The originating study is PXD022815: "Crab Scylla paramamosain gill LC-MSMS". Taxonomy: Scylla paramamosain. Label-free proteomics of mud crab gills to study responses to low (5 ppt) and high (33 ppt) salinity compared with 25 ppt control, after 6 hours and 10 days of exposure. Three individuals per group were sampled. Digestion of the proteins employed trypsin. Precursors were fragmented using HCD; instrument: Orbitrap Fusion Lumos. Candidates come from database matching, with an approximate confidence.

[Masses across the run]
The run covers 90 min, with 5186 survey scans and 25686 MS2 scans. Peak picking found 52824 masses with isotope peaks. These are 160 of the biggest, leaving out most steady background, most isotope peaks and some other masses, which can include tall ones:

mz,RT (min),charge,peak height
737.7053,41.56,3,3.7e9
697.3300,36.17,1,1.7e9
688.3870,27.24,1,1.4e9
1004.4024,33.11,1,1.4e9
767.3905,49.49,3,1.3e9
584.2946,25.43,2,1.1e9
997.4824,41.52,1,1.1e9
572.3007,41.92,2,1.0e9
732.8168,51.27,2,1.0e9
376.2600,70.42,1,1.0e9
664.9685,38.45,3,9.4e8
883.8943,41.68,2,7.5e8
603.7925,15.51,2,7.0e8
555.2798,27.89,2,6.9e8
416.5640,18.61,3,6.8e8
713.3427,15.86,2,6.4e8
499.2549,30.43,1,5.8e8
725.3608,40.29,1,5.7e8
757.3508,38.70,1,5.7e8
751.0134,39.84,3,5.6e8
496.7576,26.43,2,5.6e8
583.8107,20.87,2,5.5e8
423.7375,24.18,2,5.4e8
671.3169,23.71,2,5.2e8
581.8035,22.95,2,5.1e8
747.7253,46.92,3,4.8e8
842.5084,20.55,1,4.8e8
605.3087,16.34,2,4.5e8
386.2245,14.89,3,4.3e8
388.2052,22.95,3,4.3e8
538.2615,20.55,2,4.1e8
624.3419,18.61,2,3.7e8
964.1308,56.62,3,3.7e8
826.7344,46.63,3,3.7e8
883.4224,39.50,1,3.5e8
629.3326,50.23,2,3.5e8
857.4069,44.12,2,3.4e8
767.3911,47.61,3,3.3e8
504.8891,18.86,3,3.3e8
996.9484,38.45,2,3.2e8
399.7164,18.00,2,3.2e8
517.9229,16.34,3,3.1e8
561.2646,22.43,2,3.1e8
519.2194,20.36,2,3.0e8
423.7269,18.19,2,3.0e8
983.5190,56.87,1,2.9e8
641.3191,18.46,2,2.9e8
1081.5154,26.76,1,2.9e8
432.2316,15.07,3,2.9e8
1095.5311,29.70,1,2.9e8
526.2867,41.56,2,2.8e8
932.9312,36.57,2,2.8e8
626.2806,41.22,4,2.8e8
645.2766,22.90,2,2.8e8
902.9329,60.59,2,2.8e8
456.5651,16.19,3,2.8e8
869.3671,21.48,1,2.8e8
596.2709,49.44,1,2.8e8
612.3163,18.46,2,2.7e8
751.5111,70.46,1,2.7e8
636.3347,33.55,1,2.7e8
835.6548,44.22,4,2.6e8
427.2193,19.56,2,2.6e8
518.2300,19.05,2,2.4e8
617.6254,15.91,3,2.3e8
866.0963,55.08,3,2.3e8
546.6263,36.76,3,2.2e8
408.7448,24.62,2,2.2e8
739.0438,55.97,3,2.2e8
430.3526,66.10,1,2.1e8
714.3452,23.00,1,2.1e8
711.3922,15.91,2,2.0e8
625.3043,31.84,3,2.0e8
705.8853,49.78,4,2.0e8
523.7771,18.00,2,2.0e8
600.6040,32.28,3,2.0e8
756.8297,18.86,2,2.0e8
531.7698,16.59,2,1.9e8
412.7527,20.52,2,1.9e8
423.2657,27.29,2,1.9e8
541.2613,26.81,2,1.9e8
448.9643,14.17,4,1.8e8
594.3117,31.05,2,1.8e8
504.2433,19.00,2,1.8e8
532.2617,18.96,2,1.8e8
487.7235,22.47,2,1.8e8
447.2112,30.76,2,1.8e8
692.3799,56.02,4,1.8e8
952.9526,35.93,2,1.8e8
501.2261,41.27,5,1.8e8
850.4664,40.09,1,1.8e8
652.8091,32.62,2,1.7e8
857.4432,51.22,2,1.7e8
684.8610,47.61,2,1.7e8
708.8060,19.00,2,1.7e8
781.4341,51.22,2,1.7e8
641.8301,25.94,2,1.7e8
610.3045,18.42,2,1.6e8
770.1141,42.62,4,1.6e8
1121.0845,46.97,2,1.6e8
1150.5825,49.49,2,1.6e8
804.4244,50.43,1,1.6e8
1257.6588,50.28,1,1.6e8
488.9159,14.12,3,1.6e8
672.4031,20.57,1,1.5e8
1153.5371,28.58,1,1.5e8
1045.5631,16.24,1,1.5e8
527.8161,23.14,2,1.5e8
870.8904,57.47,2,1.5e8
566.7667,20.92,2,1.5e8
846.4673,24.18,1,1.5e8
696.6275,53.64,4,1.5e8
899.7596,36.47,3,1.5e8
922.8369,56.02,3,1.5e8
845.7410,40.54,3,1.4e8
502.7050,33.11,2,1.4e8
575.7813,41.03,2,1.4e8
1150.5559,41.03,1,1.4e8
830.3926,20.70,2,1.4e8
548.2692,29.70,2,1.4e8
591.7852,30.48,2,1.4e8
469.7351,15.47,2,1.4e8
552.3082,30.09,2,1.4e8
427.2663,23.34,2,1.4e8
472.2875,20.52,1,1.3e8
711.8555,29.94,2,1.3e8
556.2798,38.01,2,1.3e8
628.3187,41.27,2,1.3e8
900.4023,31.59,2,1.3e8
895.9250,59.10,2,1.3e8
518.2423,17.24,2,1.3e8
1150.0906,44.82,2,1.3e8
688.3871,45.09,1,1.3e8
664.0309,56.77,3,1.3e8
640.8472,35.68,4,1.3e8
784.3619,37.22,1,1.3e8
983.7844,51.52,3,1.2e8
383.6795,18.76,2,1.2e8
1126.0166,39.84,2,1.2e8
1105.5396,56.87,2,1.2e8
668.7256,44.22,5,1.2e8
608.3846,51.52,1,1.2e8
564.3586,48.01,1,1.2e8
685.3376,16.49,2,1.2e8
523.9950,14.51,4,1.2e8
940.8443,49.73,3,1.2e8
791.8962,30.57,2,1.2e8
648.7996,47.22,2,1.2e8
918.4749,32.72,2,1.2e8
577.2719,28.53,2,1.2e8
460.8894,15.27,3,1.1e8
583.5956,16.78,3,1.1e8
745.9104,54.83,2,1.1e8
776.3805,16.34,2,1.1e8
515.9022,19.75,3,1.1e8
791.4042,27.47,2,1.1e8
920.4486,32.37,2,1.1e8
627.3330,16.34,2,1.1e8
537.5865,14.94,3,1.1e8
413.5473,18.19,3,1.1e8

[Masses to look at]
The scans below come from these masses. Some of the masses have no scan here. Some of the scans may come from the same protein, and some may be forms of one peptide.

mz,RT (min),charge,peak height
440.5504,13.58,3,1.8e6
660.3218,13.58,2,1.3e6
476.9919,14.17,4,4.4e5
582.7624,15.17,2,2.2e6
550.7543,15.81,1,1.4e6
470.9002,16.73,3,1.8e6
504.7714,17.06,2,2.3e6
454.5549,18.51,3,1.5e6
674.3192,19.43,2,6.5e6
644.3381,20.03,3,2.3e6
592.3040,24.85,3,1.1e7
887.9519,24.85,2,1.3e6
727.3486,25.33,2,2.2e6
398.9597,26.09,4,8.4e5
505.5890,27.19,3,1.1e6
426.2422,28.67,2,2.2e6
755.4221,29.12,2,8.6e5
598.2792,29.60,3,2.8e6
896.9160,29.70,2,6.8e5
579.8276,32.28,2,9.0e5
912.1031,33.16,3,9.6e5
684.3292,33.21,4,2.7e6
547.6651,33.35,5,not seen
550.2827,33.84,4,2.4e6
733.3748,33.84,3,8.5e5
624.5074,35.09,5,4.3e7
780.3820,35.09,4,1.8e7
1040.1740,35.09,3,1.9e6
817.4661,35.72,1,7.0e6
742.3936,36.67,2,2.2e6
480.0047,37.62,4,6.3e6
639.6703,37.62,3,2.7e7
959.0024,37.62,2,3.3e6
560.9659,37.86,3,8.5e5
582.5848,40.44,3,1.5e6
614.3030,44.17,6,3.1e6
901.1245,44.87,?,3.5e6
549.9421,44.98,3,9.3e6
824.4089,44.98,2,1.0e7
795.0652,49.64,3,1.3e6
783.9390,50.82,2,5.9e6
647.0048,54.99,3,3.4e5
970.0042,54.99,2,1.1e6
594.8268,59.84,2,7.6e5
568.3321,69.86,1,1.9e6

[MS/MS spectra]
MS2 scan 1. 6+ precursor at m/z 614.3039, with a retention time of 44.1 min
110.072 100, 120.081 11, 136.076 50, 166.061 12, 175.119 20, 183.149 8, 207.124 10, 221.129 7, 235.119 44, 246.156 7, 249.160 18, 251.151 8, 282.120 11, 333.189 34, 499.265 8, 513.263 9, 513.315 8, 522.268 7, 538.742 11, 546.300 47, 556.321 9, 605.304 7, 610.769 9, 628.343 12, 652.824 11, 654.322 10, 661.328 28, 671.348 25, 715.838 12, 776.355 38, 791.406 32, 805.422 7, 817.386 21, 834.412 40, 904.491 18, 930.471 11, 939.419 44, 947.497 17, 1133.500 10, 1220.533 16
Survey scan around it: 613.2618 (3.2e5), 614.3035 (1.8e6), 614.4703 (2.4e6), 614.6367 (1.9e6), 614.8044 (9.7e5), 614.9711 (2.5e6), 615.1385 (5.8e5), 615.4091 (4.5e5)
Fragment ions: immonium H (110.072), immonium F (120.081), immonium Y (136.076), y1+ (175.119), int. PH-CO (207.124), int. PH (235.119), y2+ (246.156), a2+ (249.160), int. HL (251.151), int. SGH (282.120), y3+ (333.189), y10++ (538.742), y6+ (546.300), int. DK(carb)IR (556.321), int. PHLEQ (605.304), y12++ (610.769), y7+ (661.328), y14++ (715.838), y8+ (776.355), b7-NH3+ (930.471), y9+ (939.419), b7+ (947.497), y11+ (1133.500), y12+ (1220.533)
Match: IYDK(carb)IRDPHLEQLSHTFNPLSGHYDDGGVSAR 20%; (carb)-IYDKIRDPHLEQLSHTFNPLSGHYDDGGVSAR 15%
These differ only in where the modification sits.
Source protein: Tyrosinase copper-binding domain-containing protein (O3P69_015363, A0AAW0T582), if the peptide is right

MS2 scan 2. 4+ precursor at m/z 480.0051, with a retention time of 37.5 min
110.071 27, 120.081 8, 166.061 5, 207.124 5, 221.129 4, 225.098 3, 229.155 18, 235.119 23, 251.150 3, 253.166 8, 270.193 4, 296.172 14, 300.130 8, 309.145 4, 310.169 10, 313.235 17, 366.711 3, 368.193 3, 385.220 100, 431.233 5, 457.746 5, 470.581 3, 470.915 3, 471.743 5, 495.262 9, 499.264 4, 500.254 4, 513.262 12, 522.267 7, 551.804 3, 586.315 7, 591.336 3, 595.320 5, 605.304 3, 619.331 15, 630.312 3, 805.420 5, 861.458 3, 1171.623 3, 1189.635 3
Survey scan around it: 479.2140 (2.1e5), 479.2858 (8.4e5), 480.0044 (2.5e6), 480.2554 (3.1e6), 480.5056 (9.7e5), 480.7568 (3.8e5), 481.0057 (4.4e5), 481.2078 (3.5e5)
Fragment ions: immonium H (110.071), immonium F (120.081), int. PH-CO (207.124), int. SH (225.098), y2+ (229.155), int. PH (235.119), int. HL (251.150), b2-NH3+ (253.166), b2+ (270.193), b5++ (310.169), b6++ (366.711), b3-NH3+ (368.193), b3+ (385.220), b7++ (431.233), b8++ (495.262), b9++ (551.804), b10-H2O++ (586.315), a5+ (591.336), b10++ (595.320), int. PHLEQ (605.304), b5+ (619.331), b7+ (861.458), b10-H2O+ (1171.623), b10+ (1189.635)
Match: IRDPHLEQLSHTFNPL 99%
Source protein: Tyrosinase copper-binding domain-containing protein (O3P69_015363, A0AAW0T582)

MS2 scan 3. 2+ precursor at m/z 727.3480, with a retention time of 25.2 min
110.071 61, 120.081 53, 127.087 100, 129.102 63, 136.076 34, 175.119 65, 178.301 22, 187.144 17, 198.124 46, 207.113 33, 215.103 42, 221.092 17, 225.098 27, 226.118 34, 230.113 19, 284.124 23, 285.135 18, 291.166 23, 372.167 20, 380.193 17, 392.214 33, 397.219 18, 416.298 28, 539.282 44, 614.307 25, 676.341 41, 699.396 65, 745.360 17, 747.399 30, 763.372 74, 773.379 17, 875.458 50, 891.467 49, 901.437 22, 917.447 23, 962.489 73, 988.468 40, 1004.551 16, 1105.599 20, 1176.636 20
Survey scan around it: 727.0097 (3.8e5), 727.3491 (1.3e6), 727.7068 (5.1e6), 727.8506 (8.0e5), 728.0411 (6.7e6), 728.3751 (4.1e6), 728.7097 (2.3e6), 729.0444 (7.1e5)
Fragment ions: none made
Match: unassigned

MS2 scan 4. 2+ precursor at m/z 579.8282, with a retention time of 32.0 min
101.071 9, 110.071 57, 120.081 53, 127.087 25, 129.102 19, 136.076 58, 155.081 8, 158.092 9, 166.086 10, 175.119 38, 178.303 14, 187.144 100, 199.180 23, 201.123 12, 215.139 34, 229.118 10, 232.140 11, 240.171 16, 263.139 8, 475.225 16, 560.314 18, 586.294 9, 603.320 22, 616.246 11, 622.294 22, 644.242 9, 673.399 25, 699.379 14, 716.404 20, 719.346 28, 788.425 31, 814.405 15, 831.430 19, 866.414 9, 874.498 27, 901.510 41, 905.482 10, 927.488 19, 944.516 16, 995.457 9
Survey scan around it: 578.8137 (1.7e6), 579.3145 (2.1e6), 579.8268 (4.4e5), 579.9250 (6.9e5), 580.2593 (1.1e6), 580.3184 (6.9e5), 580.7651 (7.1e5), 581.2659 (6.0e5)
Fragment ions: y1-NH3+ (158.092), y1+ (175.119), a2+ (187.144), b2+ (215.139), y5-NH3+ (586.294), y5+ (603.320), y6-NH3+ (699.379), y6+ (716.404), y7-NH3+ (814.405), y7+ (831.430), y8-NH3+ (927.488), y8+ (944.516)
Match: TIIDLGEK(carb)AR 85%
Source protein: Dihydrolipoyllysine-residue succinyltransferase component of 2-oxoglutarate dehydrogenase complex, mitochondrial (O3P69_006326, A0AAW0U426)

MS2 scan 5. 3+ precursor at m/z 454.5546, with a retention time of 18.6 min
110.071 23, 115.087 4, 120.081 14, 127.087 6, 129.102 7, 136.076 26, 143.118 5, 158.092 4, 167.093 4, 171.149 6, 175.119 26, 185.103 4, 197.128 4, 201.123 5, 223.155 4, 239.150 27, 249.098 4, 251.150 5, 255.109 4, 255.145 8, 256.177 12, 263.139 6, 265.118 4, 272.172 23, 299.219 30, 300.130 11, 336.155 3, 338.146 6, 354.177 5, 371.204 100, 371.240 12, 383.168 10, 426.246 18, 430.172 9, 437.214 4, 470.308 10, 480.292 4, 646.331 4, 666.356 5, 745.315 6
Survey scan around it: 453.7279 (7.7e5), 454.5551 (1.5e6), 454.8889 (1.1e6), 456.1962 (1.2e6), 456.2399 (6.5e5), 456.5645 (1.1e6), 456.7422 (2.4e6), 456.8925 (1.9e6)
Fragment ions: immonium H (110.071), immonium Y (136.076), y1-NH3+ (158.092), y1+ (175.119), y2-NH3+ (255.145), a2+ (265.118), y2+ (272.172), y3+ (371.240), b3+ (430.172), y4+ (470.308), b6+ (745.315)
Match: YEHLSDM(ox)VVPR 99%
Source protein: V-type proton ATPase subunit C (O3P69_009993, A0AAW0SPP5)

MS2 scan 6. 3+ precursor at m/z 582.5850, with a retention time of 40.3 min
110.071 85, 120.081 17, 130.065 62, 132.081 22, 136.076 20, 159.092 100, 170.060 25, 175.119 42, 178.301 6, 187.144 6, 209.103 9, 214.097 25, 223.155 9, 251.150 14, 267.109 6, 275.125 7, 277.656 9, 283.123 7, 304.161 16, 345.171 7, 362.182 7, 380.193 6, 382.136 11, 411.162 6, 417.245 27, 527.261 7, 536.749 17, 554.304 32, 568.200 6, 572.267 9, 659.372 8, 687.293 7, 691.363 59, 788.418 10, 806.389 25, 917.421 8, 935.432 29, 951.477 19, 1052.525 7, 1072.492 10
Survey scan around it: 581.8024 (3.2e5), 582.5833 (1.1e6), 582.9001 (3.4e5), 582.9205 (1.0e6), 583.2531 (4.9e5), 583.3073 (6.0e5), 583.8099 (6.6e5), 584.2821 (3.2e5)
Fragment ions: immonium H (110.071), immonium W (159.092), y1+ (175.119), int. AH (209.103), int. HI-CO (223.155), int. HI (251.150), int. HE (267.109), int. HH (275.125), y4++ (277.656), y2+ (304.161), a2+ (345.171), int. HIE-H2O (362.182), int. HIE (380.193), int. HED (382.136), y3+ (417.245), y8++ (536.749), y4+ (554.304), y9++ (572.267), y11++ (687.293), y5+ (691.363), y6+ (806.389), y7-H2O+ (917.421), y7+ (935.432), y8+ (1072.492)
Match: WWDDAHEDHHIER 99%
Source protein: Tyrosinase copper-binding domain-containing protein (O3P69_015363, A0AAW0T582)

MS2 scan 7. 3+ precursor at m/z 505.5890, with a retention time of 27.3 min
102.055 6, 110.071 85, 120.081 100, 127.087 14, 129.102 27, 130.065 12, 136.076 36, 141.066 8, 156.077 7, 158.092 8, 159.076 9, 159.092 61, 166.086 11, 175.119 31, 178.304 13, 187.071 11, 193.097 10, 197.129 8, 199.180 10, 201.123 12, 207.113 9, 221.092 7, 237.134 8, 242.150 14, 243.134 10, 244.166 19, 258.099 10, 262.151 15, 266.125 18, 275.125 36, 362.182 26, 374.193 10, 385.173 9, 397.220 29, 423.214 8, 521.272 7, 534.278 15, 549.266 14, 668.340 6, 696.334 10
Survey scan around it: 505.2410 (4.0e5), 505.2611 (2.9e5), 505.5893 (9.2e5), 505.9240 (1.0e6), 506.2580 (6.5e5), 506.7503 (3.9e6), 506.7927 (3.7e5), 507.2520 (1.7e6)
Fragment ions: immonium E (102.055), immonium H (110.071), immonium F (120.081), int. GE-CO (159.076), immonium W (159.092), int. GE (187.071), int. VH (237.134), y2-H2O+ (242.150), y2-NH3+ (243.134), int. HQ (266.125), int. HH (275.125), int. VHH (374.193), b4-NH3+ (385.173), y3+ (397.220), int. WVH (423.214), a5+ (521.272), y4+ (534.278), b5+ (549.266), a6+ (668.340), b6+ (696.334)
Match: KGESFFWVHHQL 85%
Source protein: Tyrosinase copper-binding domain-containing protein (O3P69_015363, A0AAW0T582)

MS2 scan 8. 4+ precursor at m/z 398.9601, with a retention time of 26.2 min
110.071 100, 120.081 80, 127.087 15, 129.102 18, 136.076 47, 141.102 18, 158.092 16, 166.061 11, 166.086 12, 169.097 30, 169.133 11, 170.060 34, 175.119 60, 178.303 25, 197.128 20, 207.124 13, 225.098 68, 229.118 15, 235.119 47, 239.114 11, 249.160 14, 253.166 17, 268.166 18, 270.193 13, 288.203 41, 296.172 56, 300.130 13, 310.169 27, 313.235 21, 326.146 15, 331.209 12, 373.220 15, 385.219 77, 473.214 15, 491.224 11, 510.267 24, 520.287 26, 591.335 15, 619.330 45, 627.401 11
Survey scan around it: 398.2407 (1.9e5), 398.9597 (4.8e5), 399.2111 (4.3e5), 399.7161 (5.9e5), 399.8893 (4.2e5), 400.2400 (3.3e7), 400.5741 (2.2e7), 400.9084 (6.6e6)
Compared with scan 2, the neutral mass is about 324.18 Da lighter. Recurring here: that scan's b2+, b3+, b5+ and b5++.
Fragment ions: immonium H (110.071), immonium F (120.081), b2-NH3++ (127.087), y1+ (166.086), b2-NH3+ (253.166), b2+ (270.193), b5++ (310.169), int. SHT (326.146), b3+ (385.219), y4-H2O+ (473.214), y4+ (491.224), a5+ (591.335), b5+ (619.330)
Match: IRDPHLEQLSHTF 75%
Source protein: Tyrosinase copper-binding domain-containing protein (O3P69_015363, A0AAW0T582), if the peptide is right

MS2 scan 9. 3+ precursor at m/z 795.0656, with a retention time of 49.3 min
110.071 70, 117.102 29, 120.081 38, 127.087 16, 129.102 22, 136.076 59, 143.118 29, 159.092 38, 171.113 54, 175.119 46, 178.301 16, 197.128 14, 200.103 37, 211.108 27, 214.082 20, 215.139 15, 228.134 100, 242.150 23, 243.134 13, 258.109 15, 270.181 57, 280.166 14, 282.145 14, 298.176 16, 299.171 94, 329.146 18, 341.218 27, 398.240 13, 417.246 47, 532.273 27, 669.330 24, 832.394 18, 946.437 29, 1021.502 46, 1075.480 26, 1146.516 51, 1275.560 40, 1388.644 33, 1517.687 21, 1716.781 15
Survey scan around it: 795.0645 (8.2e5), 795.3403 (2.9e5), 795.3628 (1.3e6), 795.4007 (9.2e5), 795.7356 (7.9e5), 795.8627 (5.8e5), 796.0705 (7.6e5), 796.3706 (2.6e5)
Fragment ions: immonium H (110.071), immonium Y (136.076), int. AV-CO (143.118), int. AV (171.113), y1+ (175.119), int. QA (200.103), b2-NH3+ (211.108), int. EL-CO (215.139), b2+ (228.134), int. AVA (242.150), int. EL (243.134), int. QE (258.109), int. AVV (270.181), b3-NH3+ (282.145), b3+ (299.171), int. AQE (329.146), int. AVVA (341.218), b4+ (398.240), y3+ (417.246), y4+ (532.273), y5+ (669.330), y6+ (832.394), y7+ (946.437), y8+ (1075.480), y9+ (1146.516), y10+ (1275.560), y11+ (1388.644), y12+ (1517.687), y14+ (1716.781)
Match: VQAVVAVAQELEAENYHDIER 99%
Source protein: Spectrin beta chain (O3P69_005118, A0AAW0UD94)

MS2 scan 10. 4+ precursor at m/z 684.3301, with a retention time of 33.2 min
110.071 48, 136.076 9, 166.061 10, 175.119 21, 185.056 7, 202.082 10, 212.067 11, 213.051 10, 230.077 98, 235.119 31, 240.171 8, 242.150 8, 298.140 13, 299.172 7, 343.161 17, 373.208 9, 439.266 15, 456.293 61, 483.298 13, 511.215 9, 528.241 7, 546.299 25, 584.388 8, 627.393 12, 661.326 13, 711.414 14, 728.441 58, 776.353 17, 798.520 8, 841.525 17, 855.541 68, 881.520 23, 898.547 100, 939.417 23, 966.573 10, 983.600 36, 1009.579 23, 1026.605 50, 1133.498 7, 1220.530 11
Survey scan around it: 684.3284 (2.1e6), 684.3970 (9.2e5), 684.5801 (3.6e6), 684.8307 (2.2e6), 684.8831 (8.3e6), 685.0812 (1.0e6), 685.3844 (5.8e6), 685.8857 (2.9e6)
Fragment ions: immonium H (110.071), immonium Y (136.076), y1+ (175.119), int. DGG (230.077), b2+ (235.119), y6+ (546.299), y7+ (661.326), y8+ (776.353), y9+ (939.417), y11+ (1133.498), y12+ (1220.530)
Match: PHLEQLSHTFNPLSGHYDDGGVSAR 90%
Source protein: Tyrosinase copper-binding domain-containing protein (O3P69_015363, A0AAW0T582)

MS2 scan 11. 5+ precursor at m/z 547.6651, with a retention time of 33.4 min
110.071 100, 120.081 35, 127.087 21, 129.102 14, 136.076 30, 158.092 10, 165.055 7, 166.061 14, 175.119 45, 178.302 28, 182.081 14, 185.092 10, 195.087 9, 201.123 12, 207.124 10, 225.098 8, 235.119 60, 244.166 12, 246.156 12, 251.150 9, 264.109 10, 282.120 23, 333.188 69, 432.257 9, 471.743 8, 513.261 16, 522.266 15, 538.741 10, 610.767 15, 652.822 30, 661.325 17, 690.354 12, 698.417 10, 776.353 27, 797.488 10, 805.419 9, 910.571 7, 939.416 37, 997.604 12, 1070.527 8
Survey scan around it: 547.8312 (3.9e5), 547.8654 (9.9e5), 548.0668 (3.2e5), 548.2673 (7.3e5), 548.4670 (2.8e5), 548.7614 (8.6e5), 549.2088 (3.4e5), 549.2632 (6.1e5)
Same neutral mass as scan 10, in a different charge state and at about the same time. Recurring here: that scan's b2+, y1+, y7+, y8+ and y9+.
Fragment ions: immonium H (110.071), immonium F (120.081), immonium Y (136.076), y1-NH3+ (158.092), y1+ (175.119), int. GH (195.087), int. LS (201.123), a2+ (207.124), int. SH (225.098), b2+ (235.119), y2+ (246.156), int. HL (251.150), int. SGH-H2O (264.109), int. SGH (282.120), y3+ (333.188), y4+ (432.257), b8++ (471.743), b9-H2O++ (513.261), b9++ (522.266), y10++ (538.741), y12++ (610.767), b11++ (652.822), y7+ (661.325), y8+ (776.353), b7+ (805.419), y9+ (939.416)
Match: PHLEQLSHTFNPLSGHYDDGGVSAR 99%
Source protein: Tyrosinase copper-binding domain-containing protein (O3P69_015363, A0AAW0T582)

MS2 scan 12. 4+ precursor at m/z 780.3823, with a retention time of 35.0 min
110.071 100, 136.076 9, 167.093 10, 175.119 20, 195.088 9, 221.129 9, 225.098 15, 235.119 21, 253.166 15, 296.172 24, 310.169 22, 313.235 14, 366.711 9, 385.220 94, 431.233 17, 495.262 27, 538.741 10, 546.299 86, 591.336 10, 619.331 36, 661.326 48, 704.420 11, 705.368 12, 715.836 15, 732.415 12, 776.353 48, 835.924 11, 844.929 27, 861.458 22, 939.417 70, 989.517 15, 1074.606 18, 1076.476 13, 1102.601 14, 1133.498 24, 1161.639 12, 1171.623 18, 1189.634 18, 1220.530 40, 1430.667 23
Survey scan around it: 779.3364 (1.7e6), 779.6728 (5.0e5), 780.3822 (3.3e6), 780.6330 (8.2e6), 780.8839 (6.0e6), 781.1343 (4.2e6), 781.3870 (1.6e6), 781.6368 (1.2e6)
Compared with scan 10, the neutral mass is about 384.21 Da heavier. Recurring here: scan 10's y1+, y6+, y7+, y8+, y9+, y11+ and y12+. Moved by the same mass: scan 10's b2+ to 619.331 (b5+ here).
Fragment ions: immonium H (110.071), immonium Y (136.076), int. GH-CO (167.093), y1+ (175.119), int. GH (195.088), int. SH (225.098), int. PH (235.119), b2-NH3+ (253.166), b5++ (310.169), b6++ (366.711), b3+ (385.220), b7++ (431.233), b8++ (495.262), y10++ (538.741), y6+ (546.299), a5+ (591.336), b5+ (619.331), y7+ (661.326), a6+ (704.420), b12-H2O++ (705.368), y14++ (715.836), b6+ (732.415), y8+ (776.353), b14-H2O++ (835.924), b14++ (844.929), b7+ (861.458), y9+ (939.417), b8+ (989.517), a9+ (1074.606), y10+ (1076.476), b9+ (1102.601), y11+ (1133.498), a10+ (1161.639), b10-H2O+ (1171.623), b10+ (1189.634), y12+ (1220.530), y14+ (1430.667)
Match: IRDPHLEQLSHTFNPLSGHYDDGGVSAR 99%
Source protein: Tyrosinase copper-binding domain-containing protein (O3P69_015363, A0AAW0T582)

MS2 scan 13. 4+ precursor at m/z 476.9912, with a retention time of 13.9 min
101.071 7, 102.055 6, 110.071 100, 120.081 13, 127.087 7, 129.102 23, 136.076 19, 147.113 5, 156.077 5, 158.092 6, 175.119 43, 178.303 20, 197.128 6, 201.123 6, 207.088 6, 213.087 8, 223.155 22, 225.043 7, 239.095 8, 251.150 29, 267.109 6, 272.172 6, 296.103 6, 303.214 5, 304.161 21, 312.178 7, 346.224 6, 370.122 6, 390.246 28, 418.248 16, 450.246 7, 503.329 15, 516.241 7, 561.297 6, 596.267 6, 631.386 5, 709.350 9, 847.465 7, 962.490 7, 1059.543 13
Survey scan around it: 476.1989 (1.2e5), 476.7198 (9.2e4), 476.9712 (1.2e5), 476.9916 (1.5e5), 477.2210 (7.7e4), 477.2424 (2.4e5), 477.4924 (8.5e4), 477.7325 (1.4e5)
Fragment ions: immonium Q (101.071), immonium E (102.055), immonium H (110.071), y1-NH3+ (158.092), y1+ (175.119), int. IS (201.123), int. PD (213.087), a2+ (223.155), b2+ (251.150), int. EH (267.109), y2+ (303.214), b3-H2O+ (346.224), y3+ (390.246), y4+ (503.329), y5+ (631.386), b6+ (709.350), y7+ (847.465), y8+ (962.490), y9+ (1059.543)
Match: HLISEEHPDSEQISKR 99%
Source protein: Spectrin beta chain (O3P69_005118, A0AAW0UD94)

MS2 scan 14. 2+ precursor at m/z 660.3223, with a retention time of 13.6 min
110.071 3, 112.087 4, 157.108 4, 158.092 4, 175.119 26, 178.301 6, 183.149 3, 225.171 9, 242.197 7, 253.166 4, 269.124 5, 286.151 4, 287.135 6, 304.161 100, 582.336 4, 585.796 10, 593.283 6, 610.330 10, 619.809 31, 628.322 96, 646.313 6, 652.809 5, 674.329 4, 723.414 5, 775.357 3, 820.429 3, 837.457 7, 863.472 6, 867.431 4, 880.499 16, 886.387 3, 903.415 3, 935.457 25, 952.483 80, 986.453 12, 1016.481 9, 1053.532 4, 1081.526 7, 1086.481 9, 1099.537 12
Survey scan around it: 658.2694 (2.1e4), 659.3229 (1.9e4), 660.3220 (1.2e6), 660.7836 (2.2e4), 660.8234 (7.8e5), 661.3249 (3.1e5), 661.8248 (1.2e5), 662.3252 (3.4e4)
Fragment ions: immonium R-NH3 (112.087), y1-H2O+ (157.108), y1-NH3+ (158.092), y1+ (175.119), a2+ (242.197), b2-NH3+ (253.166), y2-H2O+ (286.151), y2-NH3+ (287.135), y2+ (304.161), b5-CH4SO+ (610.330), p-CH4SO++ (628.322), y5+ (646.313), b5+ (674.329), b6-CH4SO+ (723.414), y6+ (775.357), b7-CH4SO+ (837.457), y7-NH3+ (886.387), y7+ (903.415), b8-CH4SO+ (952.483), y8-CH4SO+ (986.453), b8+ (1016.481), b9-CH4SO+ (1081.526), y9-CH4SO+ (1099.537)
Match: RLM(ox)QELNDER 99%
Source protein: Tyrosinase copper-binding domain-containing protein (O3P69_015363, A0AAW0T582)

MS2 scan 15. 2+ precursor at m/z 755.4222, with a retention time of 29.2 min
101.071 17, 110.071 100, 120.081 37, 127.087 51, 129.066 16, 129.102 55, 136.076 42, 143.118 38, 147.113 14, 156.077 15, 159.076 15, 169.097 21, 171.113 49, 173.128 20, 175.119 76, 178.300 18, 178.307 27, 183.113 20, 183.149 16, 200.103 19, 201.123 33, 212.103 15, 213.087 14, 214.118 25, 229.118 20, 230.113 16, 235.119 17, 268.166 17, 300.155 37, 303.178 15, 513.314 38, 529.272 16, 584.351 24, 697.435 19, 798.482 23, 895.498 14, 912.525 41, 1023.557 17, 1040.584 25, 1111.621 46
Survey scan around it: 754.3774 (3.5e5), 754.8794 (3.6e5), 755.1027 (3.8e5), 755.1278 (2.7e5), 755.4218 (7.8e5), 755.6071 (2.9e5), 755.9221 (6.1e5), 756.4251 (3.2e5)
Fragment ions: immonium Q (101.071), a2+ (143.118), b2+ (171.113), y1+ (175.119), int. PAV (268.166), b3+ (300.155), y5+ (513.314), y6+ (584.351), y7+ (697.435), y8+ (798.482), y9-NH3+ (895.498), y9+ (912.525), y10-NH3+ (1023.557), y10+ (1040.584), y11+ (1111.621)
Match: AVEVAQNTLAPAVAR 99%
Source protein: UDP-glucose:glycoprotein glucosyltransferase (O3P69_010074, A0AAW0SNC1)

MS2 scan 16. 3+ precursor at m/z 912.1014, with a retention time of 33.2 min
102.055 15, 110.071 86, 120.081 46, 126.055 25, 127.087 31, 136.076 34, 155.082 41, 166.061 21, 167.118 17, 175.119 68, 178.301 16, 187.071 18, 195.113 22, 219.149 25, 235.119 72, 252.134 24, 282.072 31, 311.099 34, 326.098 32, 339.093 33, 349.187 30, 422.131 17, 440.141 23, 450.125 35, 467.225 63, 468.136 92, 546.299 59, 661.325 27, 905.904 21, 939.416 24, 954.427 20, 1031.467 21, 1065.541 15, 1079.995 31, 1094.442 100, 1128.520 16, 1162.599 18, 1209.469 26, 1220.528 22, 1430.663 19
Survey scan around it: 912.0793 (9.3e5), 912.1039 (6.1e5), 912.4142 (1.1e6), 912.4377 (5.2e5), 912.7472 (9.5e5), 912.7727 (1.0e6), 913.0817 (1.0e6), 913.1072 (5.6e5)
The same neutral mass as scan 11, in a different charge state and at about the same time. The peaks in common include that scan's b2+, y1+, y7+ and y9+.
Fragment ions: immonium E (102.055), immonium H (110.071), immonium F (120.081), immonium Y (136.076), y1+ (175.119), b2+ (235.119), y6+ (546.299), y7+ (661.325), y9+ (939.416), y12+ (1220.528), y14+ (1430.663)
Match: PHLEQLSHTFNPLSGHYDDGGVSAR 90%
Source protein: Tyrosinase copper-binding domain-containing protein (O3P69_015363, A0AAW0T582)

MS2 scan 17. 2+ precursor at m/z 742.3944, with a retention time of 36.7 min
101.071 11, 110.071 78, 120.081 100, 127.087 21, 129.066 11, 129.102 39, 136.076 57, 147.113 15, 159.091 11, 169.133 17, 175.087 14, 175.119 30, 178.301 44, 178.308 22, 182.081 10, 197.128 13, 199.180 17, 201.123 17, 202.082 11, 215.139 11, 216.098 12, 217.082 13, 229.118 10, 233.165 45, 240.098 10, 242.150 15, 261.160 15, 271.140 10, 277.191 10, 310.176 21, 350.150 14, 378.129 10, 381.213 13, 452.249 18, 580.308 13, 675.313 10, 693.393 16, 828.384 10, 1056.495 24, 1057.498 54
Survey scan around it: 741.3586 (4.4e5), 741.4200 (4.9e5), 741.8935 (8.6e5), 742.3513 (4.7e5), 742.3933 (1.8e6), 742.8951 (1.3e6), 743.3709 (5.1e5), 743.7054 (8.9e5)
Fragment ions: immonium Q (101.071), immonium F (120.081), y1-H2O+ (129.102), immonium Y (136.076), y1+ (147.113), a2+ (233.165), b2+ (261.160), int. QAA (271.140), y2+ (310.176), y3+ (381.213), y4+ (452.249), y5+ (580.308), y6+ (693.393)
Match: LFTNSEVIQAAYK 99%
Source protein: Tyrosinase copper-binding domain-containing protein (O3P69_015363, A0AAW0T582)

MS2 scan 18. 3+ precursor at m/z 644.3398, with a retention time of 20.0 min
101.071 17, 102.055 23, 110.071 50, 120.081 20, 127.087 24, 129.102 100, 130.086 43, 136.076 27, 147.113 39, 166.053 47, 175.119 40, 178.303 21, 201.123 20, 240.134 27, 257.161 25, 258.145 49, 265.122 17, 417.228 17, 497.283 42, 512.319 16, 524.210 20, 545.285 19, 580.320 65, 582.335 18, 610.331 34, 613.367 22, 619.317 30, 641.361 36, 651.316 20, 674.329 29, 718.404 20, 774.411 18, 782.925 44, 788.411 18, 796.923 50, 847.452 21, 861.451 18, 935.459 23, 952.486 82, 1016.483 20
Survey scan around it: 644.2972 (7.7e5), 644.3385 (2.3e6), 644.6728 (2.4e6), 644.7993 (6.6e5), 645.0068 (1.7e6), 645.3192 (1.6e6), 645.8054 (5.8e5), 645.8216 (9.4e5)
Fragment ions: immonium Q (101.071), immonium E (102.055), b2-NH3++ (127.087), y1-H2O+ (129.102), y1-NH3+ (130.086), y1+ (147.113), y2-H2O+ (257.161), y2-NH3+ (258.145), b3+ (417.228), int. ERLL (512.319), b4+ (545.285), b5-CH4SO+ (610.331), b10++ (651.316), b5+ (674.329), b8-CH4SO+ (952.486), b8+ (1016.483)
Match: RLM(ox)QELNDERLLEQK 90%
Source protein: Tyrosinase copper-binding domain-containing protein (O3P69_015363, A0AAW0T582)

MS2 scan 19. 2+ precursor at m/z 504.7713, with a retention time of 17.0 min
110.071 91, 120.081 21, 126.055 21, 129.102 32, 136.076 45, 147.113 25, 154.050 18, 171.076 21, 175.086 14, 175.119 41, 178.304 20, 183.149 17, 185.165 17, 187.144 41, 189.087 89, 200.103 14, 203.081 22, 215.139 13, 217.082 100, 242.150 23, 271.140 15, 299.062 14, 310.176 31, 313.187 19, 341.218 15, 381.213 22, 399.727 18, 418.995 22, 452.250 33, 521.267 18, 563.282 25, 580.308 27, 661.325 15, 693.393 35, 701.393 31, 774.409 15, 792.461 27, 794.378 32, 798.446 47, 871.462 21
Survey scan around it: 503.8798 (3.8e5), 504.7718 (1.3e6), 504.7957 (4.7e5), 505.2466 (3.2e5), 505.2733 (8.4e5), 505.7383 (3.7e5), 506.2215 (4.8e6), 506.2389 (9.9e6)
Against scan 17, the neutral mass is about 475.25 Da lighter. The peaks in common include scan 17's y1+, y2+, y3+, y4+, y5+ and y6+.
Fragment ions: y1-H2O+ (129.102), immonium Y (136.076), y1+ (147.113), a2+ (189.087), b2+ (217.082), int. QAA (271.140), y2+ (310.176), int. IQA (313.187), int. VIQ (341.218), y3+ (381.213), y4+ (452.250), y5-NH3+ (563.282), y5+ (580.308), y6+ (693.393), y7+ (792.461)
Match: SEVIQAAYK 99%
Source protein: Tyrosinase copper-binding domain-containing protein (O3P69_015363, A0AAW0T582)

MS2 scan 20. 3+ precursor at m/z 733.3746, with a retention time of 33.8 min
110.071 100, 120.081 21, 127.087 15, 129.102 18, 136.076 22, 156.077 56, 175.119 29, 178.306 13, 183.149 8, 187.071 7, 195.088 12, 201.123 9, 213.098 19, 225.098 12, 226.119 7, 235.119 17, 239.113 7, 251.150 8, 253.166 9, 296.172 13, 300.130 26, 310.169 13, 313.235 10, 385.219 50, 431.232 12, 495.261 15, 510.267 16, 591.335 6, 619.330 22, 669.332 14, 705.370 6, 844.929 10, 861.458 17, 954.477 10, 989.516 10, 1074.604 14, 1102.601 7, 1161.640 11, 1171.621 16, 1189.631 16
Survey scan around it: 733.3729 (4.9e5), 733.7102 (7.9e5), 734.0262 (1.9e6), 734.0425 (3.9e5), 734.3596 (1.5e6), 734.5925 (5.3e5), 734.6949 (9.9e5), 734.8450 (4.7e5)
Compared with scan 2, the neutral mass is about 281.11 Da heavier. Recurring here: scan 2's b3+, b5+, b5++, b7+, b7++, b8++ and b10+. Shifted by that mass: scan 2's y2+ to 510.267 (y5+ here).
Fragment ions: immonium H (110.071), immonium F (120.081), b2-NH3++ (127.087), y1+ (156.077), y2-H2O+ (195.088), int. LS (201.123), y2+ (213.098), int. SH (225.098), int. PH (235.119), int. HT (239.113), int. HL (251.150), b2-NH3+ (253.166), y3+ (300.130), b5++ (310.169), b3+ (385.219), b7++ (431.232), b8++ (495.261), y5+ (510.267), a5+ (591.335), b5+ (619.330), y12++ (669.332), b12-H2O++ (705.370), b14++ (844.929), b7+ (861.458), b8+ (989.516), a9+ (1074.604), b9+ (1102.601), a10+ (1161.640), b10-H2O+ (1171.621), b10+ (1189.631)
Match: IRDPHLEQLSHTFNPLSGH 99%
Source protein: Tyrosinase copper-binding domain-containing protein (O3P69_015363, A0AAW0T582)

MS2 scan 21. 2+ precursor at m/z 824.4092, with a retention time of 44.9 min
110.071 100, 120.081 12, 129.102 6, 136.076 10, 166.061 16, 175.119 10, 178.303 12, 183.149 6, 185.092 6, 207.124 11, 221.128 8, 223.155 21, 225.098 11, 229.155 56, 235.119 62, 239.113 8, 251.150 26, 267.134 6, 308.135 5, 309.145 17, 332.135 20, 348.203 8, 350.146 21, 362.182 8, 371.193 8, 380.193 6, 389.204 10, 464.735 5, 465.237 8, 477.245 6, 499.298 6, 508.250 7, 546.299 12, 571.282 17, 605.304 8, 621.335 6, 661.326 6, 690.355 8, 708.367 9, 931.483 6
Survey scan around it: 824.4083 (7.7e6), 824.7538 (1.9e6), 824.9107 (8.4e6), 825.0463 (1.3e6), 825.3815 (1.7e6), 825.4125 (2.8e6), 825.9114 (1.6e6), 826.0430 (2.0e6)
Fragment ions: none made
Match: unknown

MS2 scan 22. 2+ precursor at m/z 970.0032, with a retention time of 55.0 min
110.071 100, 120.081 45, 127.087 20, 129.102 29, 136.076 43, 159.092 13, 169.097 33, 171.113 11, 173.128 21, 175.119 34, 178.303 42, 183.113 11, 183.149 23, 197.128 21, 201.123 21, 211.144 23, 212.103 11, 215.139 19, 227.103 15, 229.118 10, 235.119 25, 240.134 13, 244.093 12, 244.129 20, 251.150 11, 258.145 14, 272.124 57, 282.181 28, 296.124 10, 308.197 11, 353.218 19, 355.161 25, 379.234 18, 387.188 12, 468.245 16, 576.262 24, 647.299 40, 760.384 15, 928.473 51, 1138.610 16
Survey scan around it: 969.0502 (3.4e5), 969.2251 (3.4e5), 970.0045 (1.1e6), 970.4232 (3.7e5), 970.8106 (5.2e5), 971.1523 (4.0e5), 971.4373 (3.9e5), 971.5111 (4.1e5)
Fragment ions: y1-H2O+ (129.102), a3+ (244.129), y2-H2O+ (258.145), b3+ (272.124), int. LPA (282.181), int. PLP (308.197), int. PAIA (353.218), int. PLPA (379.234), y3-H2O+ (387.188), b5-H2O+ (468.245), y5+ (576.262), y6+ (647.299), y7+ (760.384), y9+ (928.473), y11+ (1138.610)
Match: DGVLTVESPLPAIAGNEEK 90%
Source protein: SHSP domain-containing protein (O3P69_002130, A0AAW0V4Z8)

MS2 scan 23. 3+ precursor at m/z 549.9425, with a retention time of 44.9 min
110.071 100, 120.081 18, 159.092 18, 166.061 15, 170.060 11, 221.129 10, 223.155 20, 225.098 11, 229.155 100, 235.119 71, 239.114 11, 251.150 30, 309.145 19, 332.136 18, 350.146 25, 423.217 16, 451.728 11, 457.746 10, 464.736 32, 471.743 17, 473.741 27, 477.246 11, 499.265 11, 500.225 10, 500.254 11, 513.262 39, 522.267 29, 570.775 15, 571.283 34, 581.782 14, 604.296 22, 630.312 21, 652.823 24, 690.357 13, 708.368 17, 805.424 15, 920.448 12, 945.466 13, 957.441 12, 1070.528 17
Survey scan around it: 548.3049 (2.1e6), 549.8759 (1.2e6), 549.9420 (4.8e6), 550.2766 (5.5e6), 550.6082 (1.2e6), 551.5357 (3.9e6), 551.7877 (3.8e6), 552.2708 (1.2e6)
Compared with scan 2, this peptide measures about 269.19 Da lighter. The peaks in common include that scan's y2+. Moved by the same mass: that scan's b5+ to 350.146 (b3+ here), b10+ to 920.448 (b8+ here).
Fragment ions: immonium H (110.071), immonium F (120.081), y2+ (229.155), b3-H2O+ (332.136), b3+ (350.146), b8-H2O++ (451.728), int. PHLE (477.246), int. HTFN (500.225), b10-H2O++ (570.775), b8+ (920.448)
Match: DPHLEQLSHTFNPL 60%
Source protein: Tyrosinase copper-binding domain-containing protein (O3P69_015363, A0AAW0T582), if the peptide is right

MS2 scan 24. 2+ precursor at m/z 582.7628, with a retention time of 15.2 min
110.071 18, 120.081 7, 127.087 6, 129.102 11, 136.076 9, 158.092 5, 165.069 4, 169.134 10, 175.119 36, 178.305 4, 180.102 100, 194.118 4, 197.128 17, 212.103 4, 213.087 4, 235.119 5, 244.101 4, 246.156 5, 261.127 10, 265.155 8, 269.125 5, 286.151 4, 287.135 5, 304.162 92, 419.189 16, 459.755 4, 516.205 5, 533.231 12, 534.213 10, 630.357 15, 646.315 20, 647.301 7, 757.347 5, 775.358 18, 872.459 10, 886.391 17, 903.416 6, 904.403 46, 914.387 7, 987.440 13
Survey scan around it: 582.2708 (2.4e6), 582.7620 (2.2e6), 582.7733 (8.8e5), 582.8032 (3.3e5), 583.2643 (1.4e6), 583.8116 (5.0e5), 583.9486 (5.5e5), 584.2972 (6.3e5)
Relative to scan 14, this peptide measures about 155.12 Da lighter. Recurring here: scan 14's y1+, y2+, y5+ and y6+.
Fragment ions: y1-NH3+ (158.092), y1+ (175.119), b2-CH4SO+ (197.128), b2+ (261.127), y2-H2O+ (286.151), y2-NH3+ (287.135), y2+ (304.162), y3+ (419.189), y4-NH3+ (516.205), y4+ (533.231), y5+ (646.315), y6-H2O+ (757.347), y6+ (775.358), y7-H2O+ (886.391), y7+ (904.403), y8-CH4SO+ (987.440)
Match: LM(ox)Q(deam)ELNDER 99%
Source protein: Tyrosinase copper-binding domain-containing protein (O3P69_015363, A0AAW0T582)

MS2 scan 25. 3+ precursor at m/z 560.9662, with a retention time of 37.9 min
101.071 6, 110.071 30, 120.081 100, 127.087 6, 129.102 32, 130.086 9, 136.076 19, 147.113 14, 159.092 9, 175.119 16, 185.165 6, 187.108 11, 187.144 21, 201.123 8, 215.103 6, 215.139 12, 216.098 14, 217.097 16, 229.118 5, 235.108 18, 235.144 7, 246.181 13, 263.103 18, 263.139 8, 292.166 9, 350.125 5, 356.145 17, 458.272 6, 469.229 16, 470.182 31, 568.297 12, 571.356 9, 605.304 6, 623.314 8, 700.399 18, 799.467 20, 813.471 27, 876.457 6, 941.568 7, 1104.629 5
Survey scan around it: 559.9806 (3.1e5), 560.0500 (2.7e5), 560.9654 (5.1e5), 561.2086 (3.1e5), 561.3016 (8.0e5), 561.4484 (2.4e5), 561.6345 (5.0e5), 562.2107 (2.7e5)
Fragment ions: immonium Q (101.071), immonium F (120.081), y1-H2O+ (129.102), y1-NH3+ (130.086), immonium Y (136.076), y1+ (147.113), a2+ (235.108), y2+ (246.181), b2+ (263.103), int. PEE (356.145), int. PEEI (469.229), int. PEEIV (568.297), y7+ (813.471), y8+ (941.568), y9+ (1104.629)
Match: FDVSQYKPEEIVVK 90%
Source protein: SHSP domain-containing protein (O3P69_002130, A0AAW0V4Z8)

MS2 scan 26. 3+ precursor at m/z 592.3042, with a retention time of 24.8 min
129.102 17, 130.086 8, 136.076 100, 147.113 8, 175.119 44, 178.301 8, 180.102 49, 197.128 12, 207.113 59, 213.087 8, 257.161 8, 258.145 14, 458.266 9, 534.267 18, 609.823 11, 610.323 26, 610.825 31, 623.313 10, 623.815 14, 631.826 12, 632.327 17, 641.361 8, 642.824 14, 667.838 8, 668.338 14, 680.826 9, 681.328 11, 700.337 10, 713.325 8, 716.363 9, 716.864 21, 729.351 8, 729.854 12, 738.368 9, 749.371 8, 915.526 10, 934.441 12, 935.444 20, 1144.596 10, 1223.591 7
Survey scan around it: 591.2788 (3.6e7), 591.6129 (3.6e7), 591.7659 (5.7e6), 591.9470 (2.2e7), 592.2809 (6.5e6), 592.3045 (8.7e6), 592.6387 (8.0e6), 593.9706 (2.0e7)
Fragment ions: y1-H2O+ (129.102), y1-NH3+ (130.086), y1+ (147.113), b2-CH4SO+ (197.128), y2-H2O+ (257.161), y2-NH3+ (258.145), y7++ (458.266), y12-NH3++ (749.371), y7+ (915.526), y9+ (1144.596)
Match: LM(ox)QELNDERLLEQK 60%
Source protein: Tyrosinase copper-binding domain-containing protein (O3P69_015363, A0AAW0T582), if the peptide is right

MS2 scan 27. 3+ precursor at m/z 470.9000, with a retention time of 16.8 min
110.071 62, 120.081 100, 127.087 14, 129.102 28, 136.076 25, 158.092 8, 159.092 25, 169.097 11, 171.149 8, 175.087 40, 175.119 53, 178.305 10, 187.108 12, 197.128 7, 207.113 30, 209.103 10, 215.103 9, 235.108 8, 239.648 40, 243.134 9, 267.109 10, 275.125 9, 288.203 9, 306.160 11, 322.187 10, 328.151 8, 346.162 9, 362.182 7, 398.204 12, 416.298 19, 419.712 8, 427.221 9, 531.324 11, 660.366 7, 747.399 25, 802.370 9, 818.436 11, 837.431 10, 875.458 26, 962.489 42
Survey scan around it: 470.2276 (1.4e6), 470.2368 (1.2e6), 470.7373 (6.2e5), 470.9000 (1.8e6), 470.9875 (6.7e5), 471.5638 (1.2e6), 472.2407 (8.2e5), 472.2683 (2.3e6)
Fragment ions: immonium F (120.081), y1-NH3+ (158.092), y1+ (175.119), a2+ (187.108), int. SF-CO (207.113), b2+ (215.103), int. SF (235.108), y2+ (288.203), y3+ (416.298), y4+ (531.324), y5+ (660.366), y6+ (747.399), y7+ (818.436), y8+ (875.458), y9+ (962.489)
Match: VDSFSGASEDKLR 99%
Source protein: Thioredoxin (O3P69_016429, L7XAL0)

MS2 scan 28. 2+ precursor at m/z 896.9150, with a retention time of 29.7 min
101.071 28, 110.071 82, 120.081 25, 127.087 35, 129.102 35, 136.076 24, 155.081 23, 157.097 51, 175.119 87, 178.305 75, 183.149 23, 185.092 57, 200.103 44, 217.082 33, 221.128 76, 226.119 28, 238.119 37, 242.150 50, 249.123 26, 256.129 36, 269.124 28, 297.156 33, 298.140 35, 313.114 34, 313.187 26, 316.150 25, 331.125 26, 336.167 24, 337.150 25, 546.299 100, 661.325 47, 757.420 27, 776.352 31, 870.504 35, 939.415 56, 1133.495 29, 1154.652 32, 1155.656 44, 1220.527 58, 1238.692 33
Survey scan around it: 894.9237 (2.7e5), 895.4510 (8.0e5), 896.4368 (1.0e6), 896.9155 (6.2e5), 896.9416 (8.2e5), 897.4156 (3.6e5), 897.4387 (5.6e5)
Against scan 16, this peptide measures about 941.47 Da lighter. The peaks in common include scan 16's y1+, y6+, y7+, y9+ and y12+.
Fragment ions: immonium H (110.071), immonium F (120.081), immonium Y (136.076), y1+ (175.119), a2+ (221.128), b2+ (249.123), y6+ (546.299), y7+ (661.325), y8+ (776.352), y9+ (939.415), y11+ (1133.495), y12+ (1220.527)
Match: TFNPLSGHYDDGGVSAR 99%
Source protein: Tyrosinase copper-binding domain-containing protein (O3P69_015363, A0AAW0T582)

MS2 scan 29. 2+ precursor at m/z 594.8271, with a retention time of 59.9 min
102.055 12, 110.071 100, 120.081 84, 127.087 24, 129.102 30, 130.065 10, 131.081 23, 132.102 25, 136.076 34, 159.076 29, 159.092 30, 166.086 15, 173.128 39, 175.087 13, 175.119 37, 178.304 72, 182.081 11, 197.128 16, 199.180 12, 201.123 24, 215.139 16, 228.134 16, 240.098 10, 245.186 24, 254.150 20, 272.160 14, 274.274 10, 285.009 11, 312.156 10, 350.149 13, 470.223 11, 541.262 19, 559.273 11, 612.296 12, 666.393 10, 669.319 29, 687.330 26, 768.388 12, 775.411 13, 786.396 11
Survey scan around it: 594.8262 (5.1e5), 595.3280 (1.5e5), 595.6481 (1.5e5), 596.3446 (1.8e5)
Fragment ions: a2+ (131.081), y1+ (132.102), b2+ (159.076), int. AGV (228.134), y2+ (245.186), b3-H2O+ (254.150), b3+ (272.160), b5-H2O+ (470.223), b6-H2O+ (541.262), b6+ (559.273), b7-H2O+ (612.296), b8-H2O+ (669.319), b8+ (687.330), b9-H2O+ (768.388), b9+ (786.396)
Match: SALTDAAGVASLL 99%
Source protein: Heat shock protein 60 (O3P69_005187, A0AAW0UB63)

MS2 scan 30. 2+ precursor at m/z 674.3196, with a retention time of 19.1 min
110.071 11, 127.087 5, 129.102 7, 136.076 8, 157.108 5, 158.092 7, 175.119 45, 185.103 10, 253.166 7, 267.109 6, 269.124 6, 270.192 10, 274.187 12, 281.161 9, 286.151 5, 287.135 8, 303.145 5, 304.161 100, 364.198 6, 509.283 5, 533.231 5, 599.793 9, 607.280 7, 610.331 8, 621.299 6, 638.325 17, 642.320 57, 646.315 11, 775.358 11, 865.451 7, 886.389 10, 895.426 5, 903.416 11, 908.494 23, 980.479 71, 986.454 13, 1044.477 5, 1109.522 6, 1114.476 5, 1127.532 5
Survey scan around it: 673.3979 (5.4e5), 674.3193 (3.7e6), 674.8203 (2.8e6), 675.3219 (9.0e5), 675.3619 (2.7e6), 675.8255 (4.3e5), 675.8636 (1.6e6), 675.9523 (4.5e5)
Compared with scan 14, this peptide measures about 27.99 Da heavier. Shared peaks include scan 14's y1+, y2+, y5+, y6+ and y7+. Shifted by that mass: that scan's b8+ to 1044.477.
Fragment ions: a1+ (157.108), y1-NH3+ (158.092), y1+ (175.119), b1+ (185.103), a2+ (270.192), b2-NH3+ (281.161), y2-H2O+ (286.151), y2-NH3+ (287.135), y2+ (304.161), b4-CH4SO+ (509.283), y4+ (533.231), b5-CH4SO+ (638.325), p-CH4SO++ (642.320), y5+ (646.315), y6+ (775.358), b7-CH4SO+ (865.451), y7-NH3+ (886.389), y7+ (903.416), b8-CH4SO+ (980.479), y8-CH4SO+ (986.454), b8+ (1044.477), b9-CH4SO+ (1109.522)
Match: (fo)-RLM(ox)QELNDER 90%
Source protein: Tyrosinase copper-binding domain-containing protein (O3P69_015363, A0AAW0T582)

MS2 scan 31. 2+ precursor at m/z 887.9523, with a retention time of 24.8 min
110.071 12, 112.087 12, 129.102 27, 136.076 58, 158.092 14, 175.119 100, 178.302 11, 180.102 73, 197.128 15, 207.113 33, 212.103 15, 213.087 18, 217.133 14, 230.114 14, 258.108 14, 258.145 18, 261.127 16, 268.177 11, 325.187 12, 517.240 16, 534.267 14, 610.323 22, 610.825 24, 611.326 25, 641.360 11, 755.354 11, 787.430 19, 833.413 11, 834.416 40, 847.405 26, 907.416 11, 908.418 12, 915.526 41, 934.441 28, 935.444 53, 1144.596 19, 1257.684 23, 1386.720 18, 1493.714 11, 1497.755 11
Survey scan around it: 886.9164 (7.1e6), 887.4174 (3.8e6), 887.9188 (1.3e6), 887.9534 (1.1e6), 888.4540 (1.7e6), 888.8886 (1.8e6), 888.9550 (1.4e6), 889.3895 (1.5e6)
Fragment ions: immonium R-NH3 (112.087), y1-H2O+ (129.102), b2-CH4SO+ (197.128), y2-NH3+ (258.145), b2+ (261.127), b3-CH4SO+ (325.187), y7+ (915.526), y9+ (1144.596), y10+ (1257.684), y11+ (1386.720), y12-NH3+ (1497.755)
Match: LM(ox)QELNDERLLEQK 90%
Source protein: Tyrosinase copper-binding domain-containing protein (O3P69_015363, A0AAW0T582)

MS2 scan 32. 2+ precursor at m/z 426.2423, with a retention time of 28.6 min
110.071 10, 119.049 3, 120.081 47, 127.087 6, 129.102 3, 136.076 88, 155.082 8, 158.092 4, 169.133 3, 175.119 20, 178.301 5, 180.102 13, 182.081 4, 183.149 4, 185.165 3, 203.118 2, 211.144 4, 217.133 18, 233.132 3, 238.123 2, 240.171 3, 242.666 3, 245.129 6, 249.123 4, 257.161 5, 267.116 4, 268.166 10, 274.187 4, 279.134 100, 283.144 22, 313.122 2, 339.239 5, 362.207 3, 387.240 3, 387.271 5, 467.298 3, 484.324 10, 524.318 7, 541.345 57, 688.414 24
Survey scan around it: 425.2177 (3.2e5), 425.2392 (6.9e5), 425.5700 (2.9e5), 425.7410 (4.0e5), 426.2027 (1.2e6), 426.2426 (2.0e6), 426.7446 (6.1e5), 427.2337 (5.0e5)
Fragment ions: immonium F (120.081), int. GP-CO (127.087), immonium Y (136.076), int. GP (155.082), y1-NH3+ (158.092), y1+ (175.119), int. PL-CO (183.149), int. PL (211.144), y4++ (242.666), y2-NH3+ (257.161), int. GPL (268.166), y2+ (274.187), a2+ (283.144), y3+ (387.271), y4-NH3+ (467.298), y4+ (484.324), y5-NH3+ (524.318), y5+ (541.345), y6+ (688.414)
Match: YFGPLVR 99%
Source protein: V-type proton ATPase subunit C (O3P69_009993, A0AAW0SPP5)

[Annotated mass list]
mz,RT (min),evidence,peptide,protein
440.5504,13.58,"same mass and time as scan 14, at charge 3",RLM(ox)QELNDER,Tyrosinase copper-binding domain-containing protein (A0AAW0T582)
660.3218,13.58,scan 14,RLM(ox)QELNDER,Tyrosinase copper-binding domain-containing protein (A0AAW0T582)
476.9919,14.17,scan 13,HLISEEHPDSEQISKR,Spectrin beta chain (A0AAW0UD94)
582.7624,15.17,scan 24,LM(ox)Q(deam)ELNDER,Tyrosinase copper-binding domain-containing protein (A0AAW0T582)
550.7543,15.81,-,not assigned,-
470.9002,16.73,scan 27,VDSFSGASEDKLR,Thioredoxin (L7XAL0)
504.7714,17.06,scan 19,SEVIQAAYK,Tyrosinase copper-binding domain-containing protein (A0AAW0T582)
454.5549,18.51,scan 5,YEHLSDM(ox)VVPR,V-type proton ATPase subunit C (A0AAW0SPP5)
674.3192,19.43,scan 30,(fo)-RLM(ox)QELNDER,Tyrosinase copper-binding domain-containing protein (A0AAW0T582)
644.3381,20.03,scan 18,RLM(ox)QELNDERLLEQK,Tyrosinase copper-binding domain-containing protein (A0AAW0T582)
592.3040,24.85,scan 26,LM(ox)QELNDERLLEQK (uncertain),"Tyrosinase copper-binding domain-containing protein (A0AAW0T582), if the peptide is right"
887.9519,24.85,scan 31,LM(ox)QELNDERLLEQK,Tyrosinase copper-binding domain-containing protein (A0AAW0T582)
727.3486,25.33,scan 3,not assigned,-
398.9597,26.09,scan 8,IRDPHLEQLSHTF (uncertain),"Tyrosinase copper-binding domain-containing protein (A0AAW0T582), if the peptide is right"
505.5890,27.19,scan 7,KGESFFWVHHQL,Tyrosinase copper-binding domain-containing protein (A0AAW0T582)
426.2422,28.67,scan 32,YFGPLVR,V-type proton ATPase subunit C (A0AAW0SPP5)
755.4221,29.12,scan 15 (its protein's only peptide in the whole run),AVEVAQNTLAPAVAR,UDP-glucose:glycoprotein glucosyltransferase (A0AAW0SNC1) (rests on one peptide)
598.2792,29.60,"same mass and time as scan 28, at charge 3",TFNPLSGHYDDGGVSAR,Tyrosinase copper-binding domain-containing protein (A0AAW0T582)
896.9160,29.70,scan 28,TFNPLSGHYDDGGVSAR,Tyrosinase copper-binding domain-containing protein (A0AAW0T582)
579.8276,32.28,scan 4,TIIDLGEK(carb)AR,"Dihydrolipoyllysine-residue succinyltransferase component of 2-oxoglutarate dehydrogenase complex, mitochondrial (A0AAW0U426)"
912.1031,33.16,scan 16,PHLEQLSHTFNPLSGHYDDGGVSAR,Tyrosinase copper-binding domain-containing protein (A0AAW0T582)
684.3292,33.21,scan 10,PHLEQLSHTFNPLSGHYDDGGVSAR,Tyrosinase copper-binding domain-containing protein (A0AAW0T582)
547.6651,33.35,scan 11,PHLEQLSHTFNPLSGHYDDGGVSAR,Tyrosinase copper-binding domain-containing protein (A0AAW0T582)
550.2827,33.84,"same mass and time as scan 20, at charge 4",IRDPHLEQLSHTFNPLSGH,Tyrosinase copper-binding domain-containing protein (A0AAW0T582)
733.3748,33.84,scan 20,IRDPHLEQLSHTFNPLSGH,Tyrosinase copper-binding domain-containing protein (A0AAW0T582)
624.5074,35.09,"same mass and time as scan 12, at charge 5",IRDPHLEQLSHTFNPLSGHYDDGGVSAR,Tyrosinase copper-binding domain-containing protein (A0AAW0T582)
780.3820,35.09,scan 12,IRDPHLEQLSHTFNPLSGHYDDGGVSAR,Tyrosinase copper-binding domain-containing protein (A0AAW0T582)
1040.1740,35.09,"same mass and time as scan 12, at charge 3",IRDPHLEQLSHTFNPLSGHYDDGGVSAR,Tyrosinase copper-binding domain-containing protein (A0AAW0T582)
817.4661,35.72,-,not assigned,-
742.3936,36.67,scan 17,LFTNSEVIQAAYK,Tyrosinase copper-binding domain-containing protein (A0AAW0T582)
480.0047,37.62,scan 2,IRDPHLEQLSHTFNPL,Tyrosinase copper-binding domain-containing protein (A0AAW0T582)
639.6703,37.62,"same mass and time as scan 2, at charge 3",IRDPHLEQLSHTFNPL,Tyrosinase copper-binding domain-containing protein (A0AAW0T582)
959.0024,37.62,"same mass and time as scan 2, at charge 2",IRDPHLEQLSHTFNPL,Tyrosinase copper-binding domain-containing protein (A0AAW0T582)
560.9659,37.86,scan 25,FDVSQYKPEEIVVK,SHSP domain-containing protein (A0AAW0V4Z8)
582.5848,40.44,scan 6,WWDDAHEDHHIER,Tyrosinase copper-binding domain-containing protein (A0AAW0T582)
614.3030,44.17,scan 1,IYDK(carb)IRDPHLEQLSHTFNPLSGHYDDGGVSAR (only a guess),"Tyrosinase copper-binding domain-containing protein (A0AAW0T582), if the peptide is right"
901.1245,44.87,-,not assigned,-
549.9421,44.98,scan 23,DPHLEQLSHTFNPL (uncertain),"Tyrosinase copper-binding domain-containing protein (A0AAW0T582), if the peptide is right"
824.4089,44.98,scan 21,not assigned,-
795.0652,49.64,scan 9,VQAVVAVAQELEAENYHDIER,Spectrin beta chain (A0AAW0UD94)
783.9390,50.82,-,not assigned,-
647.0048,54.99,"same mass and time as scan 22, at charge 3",DGVLTVESPLPAIAGNEEK,SHSP domain-containing protein (A0AAW0V4Z8)
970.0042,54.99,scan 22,DGVLTVESPLPAIAGNEEK,SHSP domain-containing protein (A0AAW0V4Z8)
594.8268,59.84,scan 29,SALTDAAGVASLL,Heat shock protein 60 (A0AAW0UB63)
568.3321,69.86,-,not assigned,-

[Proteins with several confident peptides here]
- Scans 2, 6, 7, 10, 11, 12, 14, 16, 17, 18, 19, 20, 24, 28, 30 and 31: 13 peptides of Tyrosinase copper-binding domain-containing protein (O3P69_015363, A0AAW0T582). These scans cover residues 49-91, 166-178 and 226-250 of its 676 residues. Scans 1, 8, 23 and 26 may belong here too.
- Scans 5 and 32: 2 peptides of V-type proton ATPase subunit C (O3P69_009993, A0AAW0SPP5). These scans cover residues 203-213 and 277-283 of its 386 residues.
- Scans 9 and 13: 2 peptides of Spectrin beta chain (O3P69_005118, A0AAW0UD94). These scans cover residues 473-493 and 1658-1673 of its 2417 residues.
- Scans 22 and 25: 2 peptides of SHSP domain-containing protein (O3P69_002130, A0AAW0V4Z8). These scans cover residues 132-145 and 192-210 of its 217 residues.